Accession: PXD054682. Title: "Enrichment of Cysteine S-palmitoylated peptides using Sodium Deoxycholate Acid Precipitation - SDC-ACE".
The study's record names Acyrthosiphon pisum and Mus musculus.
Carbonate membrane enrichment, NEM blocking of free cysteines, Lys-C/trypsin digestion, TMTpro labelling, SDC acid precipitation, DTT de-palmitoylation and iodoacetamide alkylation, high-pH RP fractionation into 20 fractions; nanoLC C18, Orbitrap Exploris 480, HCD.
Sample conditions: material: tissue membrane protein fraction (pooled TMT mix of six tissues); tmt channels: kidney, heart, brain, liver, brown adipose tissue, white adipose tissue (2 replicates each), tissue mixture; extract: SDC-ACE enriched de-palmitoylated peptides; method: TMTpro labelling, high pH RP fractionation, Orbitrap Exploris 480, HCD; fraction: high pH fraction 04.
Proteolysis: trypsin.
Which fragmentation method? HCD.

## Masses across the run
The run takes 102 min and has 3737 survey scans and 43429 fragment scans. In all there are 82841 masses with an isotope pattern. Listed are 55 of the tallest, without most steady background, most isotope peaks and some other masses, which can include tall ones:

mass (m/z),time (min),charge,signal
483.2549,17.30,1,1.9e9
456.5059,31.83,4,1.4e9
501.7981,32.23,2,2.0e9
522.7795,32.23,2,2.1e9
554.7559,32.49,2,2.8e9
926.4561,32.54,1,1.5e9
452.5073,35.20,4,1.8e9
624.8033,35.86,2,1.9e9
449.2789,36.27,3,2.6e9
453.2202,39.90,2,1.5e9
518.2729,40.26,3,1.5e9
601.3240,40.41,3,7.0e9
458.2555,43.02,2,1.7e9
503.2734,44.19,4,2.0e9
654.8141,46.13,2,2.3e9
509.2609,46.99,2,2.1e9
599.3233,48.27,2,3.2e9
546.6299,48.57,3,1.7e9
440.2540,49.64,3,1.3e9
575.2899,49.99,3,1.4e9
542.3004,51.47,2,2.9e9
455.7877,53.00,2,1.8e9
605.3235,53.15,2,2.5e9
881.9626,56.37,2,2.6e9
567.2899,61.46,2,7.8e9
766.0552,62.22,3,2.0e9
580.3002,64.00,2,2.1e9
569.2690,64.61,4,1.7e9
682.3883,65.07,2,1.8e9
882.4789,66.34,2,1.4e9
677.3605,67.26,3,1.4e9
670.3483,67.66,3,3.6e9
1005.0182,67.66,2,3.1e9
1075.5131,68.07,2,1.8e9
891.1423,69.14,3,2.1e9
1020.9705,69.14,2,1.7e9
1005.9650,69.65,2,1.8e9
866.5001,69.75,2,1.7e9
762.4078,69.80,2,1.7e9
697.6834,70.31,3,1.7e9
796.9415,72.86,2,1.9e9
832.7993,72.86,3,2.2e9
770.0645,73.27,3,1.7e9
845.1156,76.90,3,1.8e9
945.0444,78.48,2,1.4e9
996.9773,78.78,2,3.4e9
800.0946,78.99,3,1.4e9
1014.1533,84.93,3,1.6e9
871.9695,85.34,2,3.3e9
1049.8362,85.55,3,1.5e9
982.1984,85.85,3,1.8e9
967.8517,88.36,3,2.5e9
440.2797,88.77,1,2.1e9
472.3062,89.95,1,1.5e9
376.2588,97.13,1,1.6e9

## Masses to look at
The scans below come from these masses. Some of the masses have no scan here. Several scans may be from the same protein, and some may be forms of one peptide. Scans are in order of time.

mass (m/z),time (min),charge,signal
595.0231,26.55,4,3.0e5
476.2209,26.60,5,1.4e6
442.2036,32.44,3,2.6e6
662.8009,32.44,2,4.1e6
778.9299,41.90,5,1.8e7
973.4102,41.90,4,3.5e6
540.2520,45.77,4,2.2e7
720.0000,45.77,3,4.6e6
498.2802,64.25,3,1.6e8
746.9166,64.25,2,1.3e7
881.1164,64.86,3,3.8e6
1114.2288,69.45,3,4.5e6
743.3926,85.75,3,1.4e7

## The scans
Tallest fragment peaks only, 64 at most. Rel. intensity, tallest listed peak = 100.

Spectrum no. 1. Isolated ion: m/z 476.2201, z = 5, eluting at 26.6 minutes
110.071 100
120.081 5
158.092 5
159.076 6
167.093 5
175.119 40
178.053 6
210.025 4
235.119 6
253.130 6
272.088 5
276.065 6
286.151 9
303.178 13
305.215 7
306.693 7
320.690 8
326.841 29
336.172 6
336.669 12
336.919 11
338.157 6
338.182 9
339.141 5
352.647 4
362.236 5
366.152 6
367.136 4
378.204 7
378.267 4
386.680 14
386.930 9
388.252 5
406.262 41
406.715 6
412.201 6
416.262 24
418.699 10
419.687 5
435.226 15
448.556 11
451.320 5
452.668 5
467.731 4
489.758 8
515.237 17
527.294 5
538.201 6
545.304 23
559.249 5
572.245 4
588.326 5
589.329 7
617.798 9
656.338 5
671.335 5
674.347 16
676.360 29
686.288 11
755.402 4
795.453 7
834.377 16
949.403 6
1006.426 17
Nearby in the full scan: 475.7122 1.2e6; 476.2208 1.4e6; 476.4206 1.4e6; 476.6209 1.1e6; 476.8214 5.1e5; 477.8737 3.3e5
Possible peptides:
  (+304.21)-TPHDGGHGGGGHGDC(+57.02)EELQR: 0.99
Fragment ions:
110.071 100 immonium H
120.081 5 ?
158.092 5 y1-NH3
159.076 6 ?
167.093 5 ?
175.119 40 y1
178.053 6 ?
210.025 4 ?
235.119 6 int. PH
253.130 6 ?
272.088 5 ?
276.065 6 int. DC(+57.02)
286.151 9 y2-NH3
303.178 13 y2
305.215 7 intact tag
306.693 7 ?
320.690 8 b3^2
326.841 29 ?
336.172 6 b7^3
336.669 12 ?
336.919 11 ?
338.157 6 ?
338.182 9 ?
339.141 5 ?
352.647 4 ?
362.236 5 ?
366.152 6 ?
367.136 4 int. HDGG
378.204 7 b4^2
378.267 4 a1
386.680 14 ?
386.930 9 ?
388.252 5 ?
406.262 41 b1
406.715 6 b5^2
412.201 6 b11^3
416.262 24 y3
418.699 10 ?
419.687 5 ?
435.226 15 b6^2
448.556 11 ?
451.320 5 ?
452.668 5 ?
467.731 4 ?
489.758 8 ?
515.237 17 b14^3
527.294 5 y4-H2O
538.201 6 ?
545.304 23 y4
559.249 5 ?
572.245 4 y9^2
588.326 5 ?
589.329 7 ?
617.798 9 b11^2
656.338 5 y5-H2O
671.335 5 ?
674.347 16 y5
676.360 29 ?
686.288 11 y13^2
755.402 4 b4
795.453 7 ?
834.377 16 y6
949.403 6 y7
1006.426 17 y8

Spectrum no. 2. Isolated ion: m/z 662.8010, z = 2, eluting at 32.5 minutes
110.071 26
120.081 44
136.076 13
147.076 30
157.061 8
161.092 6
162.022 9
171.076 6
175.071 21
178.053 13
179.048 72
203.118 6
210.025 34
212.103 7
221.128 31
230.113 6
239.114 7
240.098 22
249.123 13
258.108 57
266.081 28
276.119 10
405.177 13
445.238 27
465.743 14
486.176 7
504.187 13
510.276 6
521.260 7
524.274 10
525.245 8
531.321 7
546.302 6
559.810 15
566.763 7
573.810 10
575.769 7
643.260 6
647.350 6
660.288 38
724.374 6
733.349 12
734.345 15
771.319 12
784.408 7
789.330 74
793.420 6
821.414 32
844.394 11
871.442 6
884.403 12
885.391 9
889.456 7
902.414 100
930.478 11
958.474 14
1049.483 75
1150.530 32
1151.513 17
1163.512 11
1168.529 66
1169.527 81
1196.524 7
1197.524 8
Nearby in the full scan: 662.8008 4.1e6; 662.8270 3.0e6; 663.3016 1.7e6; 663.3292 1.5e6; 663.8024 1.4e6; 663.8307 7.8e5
Possible peptides:
  SSTFLERHTSC(+57.02): 0.99
Fragment ions:
110.071 26 immonium H
120.081 44 immonium F
136.076 13 ?
147.076 30 a2
157.061 8 b2-H2O
161.092 6 ?
162.022 9 ?
171.076 6 ?
175.071 21 b2
178.053 13 ?
179.048 72 y1
203.118 6 ?
210.025 34 ?
212.103 7 ?
221.128 31 int. TF-CO
230.113 6 ?
239.114 7 int. HT
240.098 22 ?
249.123 13 int. TF
258.108 57 b3-H2O
266.081 28 y2
276.119 10 b3
405.177 13 b4-H2O
445.238 27 ?
465.743 14 ?
486.176 7 y4-H2O
504.187 13 y4
510.276 6 ?
521.260 7 b9-H2O^2
524.274 10 ?
525.245 8 y8^2
531.321 7 ?
546.302 6 int. FLER
559.810 15 ?
566.763 7 y9-H2O^2
573.810 10 ?
575.769 7 y9^2
643.260 6 y5-NH3
647.350 6 ?
660.288 38 y5
724.374 6 ?
733.349 12 ?
734.345 15 ?
771.319 12 y6-H2O
784.408 7 ?
789.330 74 y6
793.420 6 a7
821.414 32 b7
844.394 11 ?
871.442 6 ?
884.403 12 y7-H2O
885.391 9 y7-NH3
889.456 7 ?
902.414 100 y7
930.478 11 a8
958.474 14 b8
1049.483 75 y8
1150.530 32 y9
1151.513 17 ?
1163.512 11 ?
1168.529 66 ?
1169.527 81 ?
1196.524 7 ?
1197.524 8 ?

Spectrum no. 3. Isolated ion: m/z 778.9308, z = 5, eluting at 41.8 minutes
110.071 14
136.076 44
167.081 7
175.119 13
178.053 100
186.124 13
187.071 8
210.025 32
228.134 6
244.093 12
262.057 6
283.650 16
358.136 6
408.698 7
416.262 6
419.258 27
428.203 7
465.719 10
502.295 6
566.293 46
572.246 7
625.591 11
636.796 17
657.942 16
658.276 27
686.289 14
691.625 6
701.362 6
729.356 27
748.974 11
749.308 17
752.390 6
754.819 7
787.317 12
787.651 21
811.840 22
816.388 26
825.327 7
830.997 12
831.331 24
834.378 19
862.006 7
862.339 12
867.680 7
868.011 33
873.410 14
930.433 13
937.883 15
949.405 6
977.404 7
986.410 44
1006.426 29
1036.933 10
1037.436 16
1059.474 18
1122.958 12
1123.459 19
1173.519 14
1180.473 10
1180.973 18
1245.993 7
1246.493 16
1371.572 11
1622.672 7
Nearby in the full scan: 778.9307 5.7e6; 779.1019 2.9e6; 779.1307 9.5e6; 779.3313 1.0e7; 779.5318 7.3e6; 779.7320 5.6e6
Relative to scan 1, the neutral mass is about 1513.55 Da heavier. Recurring here: that scan's y1, y3, y6, y7, y8, y9^2 and y13^2.
Possible peptides:
  (+304.21)-NM(+15.99)YSGGENVQMN(+0.98)GDTPHDGGHGGGGHGDC(+57.02)EELQR: 0.90
Fragment ions:
110.071 14 immonium H
136.076 44 immonium Y
167.081 7 ?
175.119 13 y1
178.053 100 ?
186.124 13 ?
187.071 8 int. GE
210.025 32 ?
228.134 6 int. VQ
244.093 12 int. EN
262.057 6 ?
283.650 16 ?
358.136 6 int. GGEN
408.698 7 ?
416.262 6 y3
419.258 27 b1
428.203 7 ?
465.719 10 ?
502.295 6 b2-CH4SO
566.293 46 b2
572.246 7 y9^2
625.591 11 y18^3
636.796 17 ?
657.942 16 y19^3
658.276 27 y19^3 M+1
686.289 14 y13^2
691.625 6 y20^3
701.362 6 a3
729.356 27 b3
748.974 11 y22^3
749.308 17 y22^3 M+1
752.390 6 b4-CH4SO
754.819 7 y14^2
787.317 12 y23^3
787.651 21 y23^3 M+1
811.840 22 y16^2
816.388 26 b4
825.327 7 ?
830.997 12 y24^3
831.331 24 y24^3 M+1
834.378 19 y6
862.006 7 ?
862.339 12 ?
867.680 7 ?
868.011 33 ?
873.410 14 b5
930.433 13 b6
937.883 15 y18^2
949.405 6 y7
977.404 7 y19-H2O^2
986.410 44 y19^2
1006.426 29 y8
1036.933 10 y20^2
1037.436 16 y20^2 M+1
1059.474 18 b7
1122.958 12 y22^2
1123.459 19 y22^2 M+1
1173.519 14 b8
1180.473 10 y23^2
1180.973 18 y23^2 M+1
1245.993 7 y24^2
1246.493 16 y24^2 M+1
1371.572 11 y13
1622.672 7 y16

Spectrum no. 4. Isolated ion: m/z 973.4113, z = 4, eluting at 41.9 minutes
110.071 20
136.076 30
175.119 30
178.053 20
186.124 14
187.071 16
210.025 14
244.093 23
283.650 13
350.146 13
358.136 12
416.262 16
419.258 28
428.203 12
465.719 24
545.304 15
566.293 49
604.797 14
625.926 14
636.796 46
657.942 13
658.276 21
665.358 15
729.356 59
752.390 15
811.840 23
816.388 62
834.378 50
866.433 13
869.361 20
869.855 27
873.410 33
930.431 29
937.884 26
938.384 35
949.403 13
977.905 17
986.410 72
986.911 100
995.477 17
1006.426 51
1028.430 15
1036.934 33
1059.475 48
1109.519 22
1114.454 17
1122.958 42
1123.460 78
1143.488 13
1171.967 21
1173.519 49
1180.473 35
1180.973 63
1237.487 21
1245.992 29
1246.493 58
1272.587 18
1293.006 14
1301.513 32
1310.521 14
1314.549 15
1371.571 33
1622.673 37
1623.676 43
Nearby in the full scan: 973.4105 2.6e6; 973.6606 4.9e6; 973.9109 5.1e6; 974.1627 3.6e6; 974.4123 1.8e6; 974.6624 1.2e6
Same neutral mass as scan 3, at another charge and at about the same time. Recurring here: that scan's y16^2, y18^2, y19^2, y19^3, y20^2, y22^2, y23^2 and y24^2.
Possible peptides:
  (+304.21)-NM(+15.99)YSGGENVQMN(+0.98)GDTPHDGGHGGGGHGDC(+57.02)EELQR: 0.90
Fragment ions:
110.071 20 immonium H
136.076 30 immonium Y
175.119 30 y1
178.053 20 ?
186.124 14 ?
187.071 16 int. GE
210.025 14 ?
244.093 23 int. EN
283.650 13 ?
350.146 13 int. PHD
358.136 12 int. GGEN
416.262 16 y3
419.258 28 b1
428.203 12 ?
465.719 24 ?
545.304 15 y4
566.293 49 b2
604.797 14 ?
625.926 14 ?
636.796 46 ?
657.942 13 y19^3
658.276 21 y19^3 M+1
665.358 15 b3-CH4SO
729.356 59 b3
752.390 15 b4-CH4SO
811.840 23 y16^2
816.388 62 b4
834.378 50 y6
866.433 13 b6-CH4SO
869.361 20 y17^2
869.855 27 y17^2 M+1
873.410 33 b5
930.431 29 b6
937.884 26 y18^2
938.384 35 y18^2 M+1
949.403 13 y7
977.905 17 y19-NH3^2
986.410 72 y19^2
986.911 100 y19^2 M+1
995.477 17 b7-CH4SO
1006.426 51 y8
1028.430 15 y20-NH3^2
1036.934 33 y20^2
1059.475 48 b7
1109.519 22 b8-CH4SO
1114.454 17 y22-NH3^2
1122.958 42 y22^2
1123.460 78 y22^2 M+1
1143.488 13 y9
1171.967 21 y23-NH3^2
1173.519 49 b8
1180.473 35 y23^2
1180.973 63 y23^2 M+1
1237.487 21 y24-NH3^2
1245.992 29 y24^2
1246.493 58 y24^2 M+1
1272.587 18 b9
1293.006 14 ?
1301.513 32 y25-NH3^2
1310.521 14 ?
1314.549 15 y12
1371.571 33 y13
1622.673 37 y16
1623.676 43 y16 M+1

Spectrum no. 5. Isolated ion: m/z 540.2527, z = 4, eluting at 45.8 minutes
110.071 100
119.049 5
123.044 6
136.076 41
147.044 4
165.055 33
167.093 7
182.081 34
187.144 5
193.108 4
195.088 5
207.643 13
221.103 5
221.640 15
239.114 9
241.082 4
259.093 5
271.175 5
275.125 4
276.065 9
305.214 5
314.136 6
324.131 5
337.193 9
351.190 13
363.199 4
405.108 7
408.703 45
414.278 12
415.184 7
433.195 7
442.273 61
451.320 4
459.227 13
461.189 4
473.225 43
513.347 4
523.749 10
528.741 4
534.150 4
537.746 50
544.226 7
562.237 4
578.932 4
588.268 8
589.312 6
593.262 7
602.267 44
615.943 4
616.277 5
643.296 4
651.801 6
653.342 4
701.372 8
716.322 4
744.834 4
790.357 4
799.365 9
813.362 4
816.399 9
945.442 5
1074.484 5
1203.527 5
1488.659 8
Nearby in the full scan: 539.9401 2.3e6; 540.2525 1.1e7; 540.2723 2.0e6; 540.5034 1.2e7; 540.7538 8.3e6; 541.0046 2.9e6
Possible peptides:
  (+304.21)-HVC(+57.02)DEEEVEGHHTIY: 0.99
Fragment ions:
110.071 100 immonium H
119.049 5 ?
123.044 6 ?
136.076 41 immonium Y
147.044 4 ?
165.055 33 ?
167.093 7 int. GH-CO
182.081 34 y1
187.144 5 ?
193.108 4 ?
195.088 5 int. GH
207.643 13 ?
221.103 5 int. HT-H2O
221.640 15 b1^2
239.114 9 int. HT
241.082 4 int. EE-H2O
259.093 5 int. EE
271.175 5 b2^2
275.125 4 int. HH
276.065 9 int. C(+57.02)D
305.214 5 intact tag
314.136 6 ?
324.131 5 int. EGH
337.193 9 ?
351.190 13 b3^2
363.199 4 ?
405.108 7 int. C(+57.02)DE
408.703 45 b4^2
414.278 12 a1
415.184 7 int. EVEG
433.195 7 int. GHHT
442.273 61 b1
451.320 4 ?
459.227 13 ?
461.189 4 int. EGHH
473.225 43 b5^2
513.347 4 a2
523.749 10 ?
528.741 4 b6-H2O^2
534.150 4 int. C(+57.02)DEE
537.746 50 b6^2
544.226 7 ?
562.237 4 ?
578.932 4 ?
588.268 8 b12^3
589.312 6 ?
593.262 7 b7-H2O^2
602.267 44 b7^2
615.943 4 ?
616.277 5 ?
643.296 4 ?
651.801 6 b8^2
653.342 4 ?
701.372 8 b3
716.322 4 b9^2
744.834 4 b10^2
790.357 4 ?
799.365 9 ?
813.362 4 b11^2
816.399 9 b4
945.442 5 b5
1074.484 5 b6
1203.527 5 b7
1488.659 8 b10

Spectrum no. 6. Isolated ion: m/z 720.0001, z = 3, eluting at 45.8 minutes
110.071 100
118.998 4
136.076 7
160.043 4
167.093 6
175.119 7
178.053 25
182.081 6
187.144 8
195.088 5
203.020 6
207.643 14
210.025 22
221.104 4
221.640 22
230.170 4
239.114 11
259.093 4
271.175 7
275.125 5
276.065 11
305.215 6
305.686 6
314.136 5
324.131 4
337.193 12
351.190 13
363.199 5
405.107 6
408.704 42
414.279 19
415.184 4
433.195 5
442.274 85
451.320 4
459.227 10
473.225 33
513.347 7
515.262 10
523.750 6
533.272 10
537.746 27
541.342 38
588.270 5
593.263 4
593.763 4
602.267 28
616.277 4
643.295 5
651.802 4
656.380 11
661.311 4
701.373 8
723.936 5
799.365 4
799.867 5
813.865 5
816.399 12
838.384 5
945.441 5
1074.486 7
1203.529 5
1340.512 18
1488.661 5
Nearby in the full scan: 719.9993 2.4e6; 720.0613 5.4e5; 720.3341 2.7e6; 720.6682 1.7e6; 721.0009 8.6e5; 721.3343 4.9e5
The same neutral mass as scan 5, at another charge and at about the same time. Recurring here: that scan's b5^2, b6, b6^2, b7, b7^2, b8^2, b10 and y1.
Possible peptides:
  (+304.21)-HVC(+57.02)DEEEVEGHHTIY: 0.99
Fragment ions:
110.071 100 immonium H
118.998 4 ?
136.076 7 immonium Y
160.043 4 ?
167.093 6 int. GH-CO
175.119 7 ?
178.053 25 ?
182.081 6 y1
187.144 8 ?
195.088 5 int. GH
203.020 6 ?
207.643 14 ?
210.025 22 ?
221.104 4 int. HT-H2O
221.640 22 b1^2
230.170 4 ?
239.114 11 int. HT
259.093 4 int. EE
271.175 7 b2^2
275.125 5 int. HH
276.065 11 int. C(+57.02)D
305.215 6 intact tag
305.686 6 ?
314.136 5 ?
324.131 4 int. EGH
337.193 12 ?
351.190 13 b3^2
363.199 5 ?
405.107 6 int. C(+57.02)DE
408.704 42 b4^2
414.279 19 a1
415.184 4 int. EVEG
433.195 5 int. GHHT
442.274 85 b1
451.320 4 ?
459.227 10 ?
473.225 33 b5^2
513.347 7 a2
515.262 10 y4-H2O
523.750 6 ?
533.272 10 y4
537.746 27 b6^2
541.342 38 b2
588.270 5 ?
593.263 4 b7-H2O^2
593.763 4 b7-H2O^2 M+1
602.267 28 b7^2
616.277 4 ?
643.295 5 ?
651.802 4 b8^2
656.380 11 ?
661.311 4 ?
701.373 8 b3
723.936 5 ?
799.365 4 ?
799.867 5 ?
813.865 5 ?
816.399 12 b4
838.384 5 y7-H2O
945.441 5 b5
1074.486 7 b6
1203.529 5 b7
1340.512 18 ?
1488.661 5 b10

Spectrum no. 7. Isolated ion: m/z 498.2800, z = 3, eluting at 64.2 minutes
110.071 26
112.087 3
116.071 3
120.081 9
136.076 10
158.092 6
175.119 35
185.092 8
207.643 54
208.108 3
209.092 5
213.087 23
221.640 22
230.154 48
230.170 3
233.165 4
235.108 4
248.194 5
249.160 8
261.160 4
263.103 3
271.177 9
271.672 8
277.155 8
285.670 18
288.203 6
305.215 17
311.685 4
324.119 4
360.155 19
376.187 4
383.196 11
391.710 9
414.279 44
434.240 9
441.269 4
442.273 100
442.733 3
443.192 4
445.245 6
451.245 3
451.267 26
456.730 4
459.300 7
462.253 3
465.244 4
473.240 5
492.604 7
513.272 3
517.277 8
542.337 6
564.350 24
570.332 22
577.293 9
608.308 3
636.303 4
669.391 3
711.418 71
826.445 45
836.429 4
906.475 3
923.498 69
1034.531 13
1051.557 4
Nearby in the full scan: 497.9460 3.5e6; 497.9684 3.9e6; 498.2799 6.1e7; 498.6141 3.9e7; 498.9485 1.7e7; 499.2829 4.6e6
Possible peptides:
  (+304.21)-HQPDFIYLR: 0.99
Fragment ions:
110.071 26 immonium H
112.087 3 immonium R-NH3
116.071 3 ?
120.081 9 immonium F
136.076 10 immonium Y
158.092 6 y1-NH3
175.119 35 y1
185.092 8 int. PD-CO
207.643 54 ?
208.108 3 ?
209.092 5 ?
213.087 23 int. PD
221.640 22 b1^2
230.154 48 ?
230.170 3 ?
233.165 4 int. FI-CO
235.108 4 int. DF-CO
248.194 5 ?
249.160 8 ?
261.160 4 int. FI
263.103 3 int. DF
271.177 9 y2-NH3
271.672 8 ?
277.155 8 b2-NH3^2
285.670 18 b2^2
288.203 6 y2
305.215 17 intact tag
311.685 4 ?
324.119 4 ?
360.155 19 int. PDF
376.187 4 int. DFI
383.196 11 b4-NH3^2
391.710 9 b4^2
414.279 44 a1
434.240 9 y3-NH3
441.269 4 ?
442.273 100 b1
442.733 3 ?
443.192 4 ?
445.245 6 ?
451.245 3 ?
451.267 26 y3
456.730 4 b5-NH3^2
459.300 7 ?
462.253 3 y7^2
465.244 4 b5^2
473.240 5 int. PDFI
492.604 7 parent-NH3^3
513.272 3 b6-NH3^2
517.277 8 y8-H2O^2
542.337 6 a2
564.350 24 y4
570.332 22 b2
577.293 9 ?
608.308 3 ?
636.303 4 int. PDFIY
669.391 3 ?
711.418 71 y5
826.445 45 y6
836.429 4 ?
906.475 3 y7-NH3
923.498 69 y7
1034.531 13 y8-NH3
1051.557 4 y8

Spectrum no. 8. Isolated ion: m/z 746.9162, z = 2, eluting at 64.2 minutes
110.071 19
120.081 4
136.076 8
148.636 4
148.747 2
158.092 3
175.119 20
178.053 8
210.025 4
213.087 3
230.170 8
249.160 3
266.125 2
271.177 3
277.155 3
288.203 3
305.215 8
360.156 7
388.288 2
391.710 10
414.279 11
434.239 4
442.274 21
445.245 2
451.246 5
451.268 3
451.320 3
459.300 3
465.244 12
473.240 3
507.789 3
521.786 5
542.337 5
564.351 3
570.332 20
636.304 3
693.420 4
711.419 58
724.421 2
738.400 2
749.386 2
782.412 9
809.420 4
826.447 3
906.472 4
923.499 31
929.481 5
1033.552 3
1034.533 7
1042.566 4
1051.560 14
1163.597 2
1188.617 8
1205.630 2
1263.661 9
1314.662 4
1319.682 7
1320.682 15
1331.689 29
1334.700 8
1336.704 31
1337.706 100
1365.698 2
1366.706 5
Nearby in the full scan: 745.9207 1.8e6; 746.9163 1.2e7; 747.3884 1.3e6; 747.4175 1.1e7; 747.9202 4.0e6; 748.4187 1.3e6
Same neutral mass as scan 7, at another charge and at about the same time. Shared peaks include scan 7's y1, y2, y3, y4, y5, y6, y7 and y8.
Possible peptides:
  (+304.21)-HQPDFIYLR: 0.99
Fragment ions:
110.071 19 immonium H
120.081 4 immonium F
136.076 8 immonium Y
148.636 4 ?
148.747 2 ?
158.092 3 y1-NH3
175.119 20 y1
178.053 8 ?
210.025 4 ?
213.087 3 int. PD
230.170 8 ?
249.160 3 int. IY-CO
266.125 2 ?
271.177 3 y2-NH3
277.155 3 int. IY
288.203 3 y2
305.215 8 intact tag
360.156 7 int. PDF
388.288 2 ?
391.710 10 b4^2
414.279 11 a1
434.239 4 y3-NH3
442.274 21 b1
445.245 2 ?
451.246 5 ?
451.268 3 y3
451.320 3 ?
459.300 3 ?
465.244 12 b5^2
473.240 3 int. PDFI
507.789 3 ?
521.786 5 b6^2
542.337 5 a2
564.351 3 y4
570.332 20 b2
636.304 3 int. PDFIY
693.420 4 ?
711.419 58 y5
724.421 2 ?
738.400 2 parent-NH3^2
749.386 2 int. PDFIYL
782.412 9 b4
809.420 4 y6-NH3
826.447 3 y6
906.472 4 y7-NH3
923.499 31 y7
929.481 5 b5
1033.552 3 y8-H2O
1034.533 7 y8-NH3
1042.566 4 b6
1051.560 14 y8
1163.597 2 ?
1188.617 8 ?
1205.630 2 b7
1263.661 9 ?
1314.662 4 ?
1319.682 7 ?
1320.682 15 ?
1331.689 29 ?
1334.700 8 ?
1336.704 31 ?
1337.706 100 ?
1365.698 2 ?
1366.706 5 ?

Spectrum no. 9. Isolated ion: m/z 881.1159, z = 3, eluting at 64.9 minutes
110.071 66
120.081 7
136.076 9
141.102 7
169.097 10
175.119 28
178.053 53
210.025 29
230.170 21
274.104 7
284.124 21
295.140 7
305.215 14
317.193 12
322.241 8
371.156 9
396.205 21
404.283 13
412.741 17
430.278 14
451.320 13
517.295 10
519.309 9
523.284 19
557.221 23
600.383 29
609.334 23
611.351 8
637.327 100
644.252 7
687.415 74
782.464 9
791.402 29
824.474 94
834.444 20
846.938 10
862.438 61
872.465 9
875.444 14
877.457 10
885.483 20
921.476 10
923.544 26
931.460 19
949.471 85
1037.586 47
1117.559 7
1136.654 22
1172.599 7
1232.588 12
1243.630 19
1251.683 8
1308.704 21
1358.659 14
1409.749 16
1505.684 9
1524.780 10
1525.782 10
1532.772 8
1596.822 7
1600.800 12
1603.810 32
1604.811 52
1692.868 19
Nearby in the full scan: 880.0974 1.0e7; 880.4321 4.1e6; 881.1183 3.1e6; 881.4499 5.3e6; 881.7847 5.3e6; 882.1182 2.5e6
Possible peptides: none found

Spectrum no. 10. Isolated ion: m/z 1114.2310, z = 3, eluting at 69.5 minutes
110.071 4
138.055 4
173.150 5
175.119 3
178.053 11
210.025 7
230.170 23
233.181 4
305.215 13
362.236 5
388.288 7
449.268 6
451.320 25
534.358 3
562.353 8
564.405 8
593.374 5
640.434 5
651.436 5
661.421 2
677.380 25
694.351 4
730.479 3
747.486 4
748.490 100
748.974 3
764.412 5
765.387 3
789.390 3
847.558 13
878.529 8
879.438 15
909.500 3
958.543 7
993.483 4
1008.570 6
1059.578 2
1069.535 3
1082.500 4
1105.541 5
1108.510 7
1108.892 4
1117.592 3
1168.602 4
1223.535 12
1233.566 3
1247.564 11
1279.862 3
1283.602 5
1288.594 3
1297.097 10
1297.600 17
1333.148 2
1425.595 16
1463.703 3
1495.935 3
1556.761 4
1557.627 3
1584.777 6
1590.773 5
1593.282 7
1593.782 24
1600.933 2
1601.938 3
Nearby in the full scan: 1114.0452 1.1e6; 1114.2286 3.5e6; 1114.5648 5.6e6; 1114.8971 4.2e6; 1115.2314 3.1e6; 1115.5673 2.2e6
Possible peptides:
  (+304.21)-GSLDSDNDDSDC(+57.02)PYSEK(+304.21)VPSIK(+304.21): 0.99
Fragment ions:
110.071 4 ?
138.055 4 ?
173.150 5 ?
175.119 3 ?
178.053 11 ?
210.025 7 ?
230.170 23 ?
233.181 4 ?
305.215 13 intact tag
362.236 5 b1
388.288 7 ?
449.268 6 b2
451.320 25 y1
534.358 3 a3
562.353 8 b3
564.405 8 y2
593.374 5 ?
640.434 5 y6^2
651.436 5 y3
661.421 2 int. EK(+304.21)V
677.380 25 b4
694.351 4 ?
730.479 3 y4-H2O
747.486 4 ?
748.490 100 y4
748.974 3 ?
764.412 5 b5
765.387 3 ?
789.390 3 ?
847.558 13 y5
878.529 8 y10^2
879.438 15 b6
909.500 3 int. PYSEK(+304.21)
958.543 7 y11^2
993.483 4 b7
1008.570 6 int. PYSEK(+304.21)V
1059.578 2 y13^2
1069.535 3 ?
1082.500 4 ?
1105.541 5 ?
1108.510 7 b8
1108.892 4 ?
1117.592 3 ?
1168.602 4 ?
1223.535 12 b9
1233.566 3 ?
1247.564 11 b17^2
1279.862 3 y6
1283.602 5 ?
1288.594 3 b18-NH3^2
1297.097 10 b18^2
1297.600 17 b18^2 M+1
1333.148 2 ?
1425.595 16 b11
1463.703 3 ?
1495.935 3 y8
1556.761 4 ?
1557.627 3 ?
1584.777 6 ?
1590.773 5 ?
1593.282 7 ?
1593.782 24 ?
1600.933 2 ?
1601.938 3 ?

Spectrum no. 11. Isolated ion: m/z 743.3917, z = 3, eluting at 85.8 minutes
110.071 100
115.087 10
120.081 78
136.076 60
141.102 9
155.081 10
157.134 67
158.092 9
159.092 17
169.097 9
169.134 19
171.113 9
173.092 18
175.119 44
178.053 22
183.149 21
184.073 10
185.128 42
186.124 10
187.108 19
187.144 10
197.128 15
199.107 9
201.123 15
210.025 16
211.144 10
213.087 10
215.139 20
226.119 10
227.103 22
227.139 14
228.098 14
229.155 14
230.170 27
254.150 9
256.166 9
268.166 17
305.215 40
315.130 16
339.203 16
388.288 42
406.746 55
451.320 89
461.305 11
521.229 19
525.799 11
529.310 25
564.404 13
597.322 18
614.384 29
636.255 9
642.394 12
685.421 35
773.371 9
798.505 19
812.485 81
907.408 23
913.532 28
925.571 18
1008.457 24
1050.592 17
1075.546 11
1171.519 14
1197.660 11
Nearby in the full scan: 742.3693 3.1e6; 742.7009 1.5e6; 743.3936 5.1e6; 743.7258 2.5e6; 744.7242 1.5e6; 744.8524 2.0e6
Possible peptides:
  AIATLMSDEVFHDIAYK(+304.21): 0.99
Fragment ions:
110.071 100 immonium H
115.087 10 ?
120.081 78 immonium F
136.076 60 immonium Y
141.102 9 ?
155.081 10 int. AT-H2O
157.134 67 a2
158.092 9 ?
159.092 17 ?
169.097 9 ?
169.134 19 ?
171.113 9 ?
173.092 18 int. AT
175.119 44 ?
178.053 22 ?
183.149 21 ?
184.073 10 ?
185.128 42 b2
186.124 10 ?
187.108 19 ?
187.144 10 int. TL-CO
197.128 15 int. TL-H2O
199.107 9 ?
201.123 15 ?
210.025 16 ?
211.144 10 ?
213.087 10 ?
215.139 20 int. TL
226.119 10 ?
227.103 22 ?
227.139 14 ?
228.098 14 ?
229.155 14 ?
230.170 27 ?
254.150 9 ?
256.166 9 b3
268.166 17 ?
305.215 40 intact tag
315.130 16 ?
339.203 16 b4-H2O
388.288 42 ?
406.746 55 ?
451.320 89 y1
461.305 11 ?
521.229 19 ?
525.799 11 y6^2
529.310 25 ?
564.404 13 ?
597.322 18 ?
614.384 29 y2
636.255 9 ?
642.394 12 ?
685.421 35 y3
773.371 9 ?
798.505 19 y4
812.485 81 ?
907.408 23 ?
913.532 28 y5
925.571 18 ?
1008.457 24 ?
1050.592 17 y6
1075.546 11 ?
1171.519 14 ?
1197.660 11 y7

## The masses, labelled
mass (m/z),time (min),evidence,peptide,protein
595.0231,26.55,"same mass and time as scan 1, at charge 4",(+304.21)-TPHDGGHGGGGHGDC(+57.02)EELQR,Slc4a4
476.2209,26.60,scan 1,(+304.21)-TPHDGGHGGGGHGDC(+57.02)EELQR,Slc4a4
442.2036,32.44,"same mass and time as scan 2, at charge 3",SSTFLERHTSC(+57.02),Slc4a4
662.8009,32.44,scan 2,SSTFLERHTSC(+57.02),Slc4a4
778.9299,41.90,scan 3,(+304.21)-NM(+15.99)YSGGENVQMN(+0.98)GDTPHDGGHGGGGHGDC(+57.02)EELQR,Slc4a4
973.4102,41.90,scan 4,(+304.21)-NM(+15.99)YSGGENVQMN(+0.98)GDTPHDGGHGGGGHGDC(+57.02)EELQR,Slc4a4
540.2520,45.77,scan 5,(+304.21)-HVC(+57.02)DEEEVEGHHTIY,Slc4a4
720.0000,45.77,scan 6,(+304.21)-HVC(+57.02)DEEEVEGHHTIY,Slc4a4
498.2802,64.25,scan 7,(+304.21)-HQPDFIYLR,Slc4a4 (or a close relative)
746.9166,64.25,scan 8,(+304.21)-HQPDFIYLR,Slc4a4 (or a close relative)
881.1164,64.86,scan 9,no label,-
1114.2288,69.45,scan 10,(+304.21)-GSLDSDNDDSDC(+57.02)PYSEK(+304.21)VPSIK(+304.21),Slc4a4
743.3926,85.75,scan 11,AIATLMSDEVFHDIAYK(+304.21),Slc4a4

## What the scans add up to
- Scans 1, 2, 3, 4, 5, 6, 7, 8, 10 and 11: 7 peptides of Electrogenic sodium bicarbonate cotransporter 1 (Slc4a4, O88343). These scans cover residues 16-30, 343-359, 405-438, 935-943, 1025-1046 and 1069-1079 of its 1079 residues. 1 of the peptides could also come from a close relative.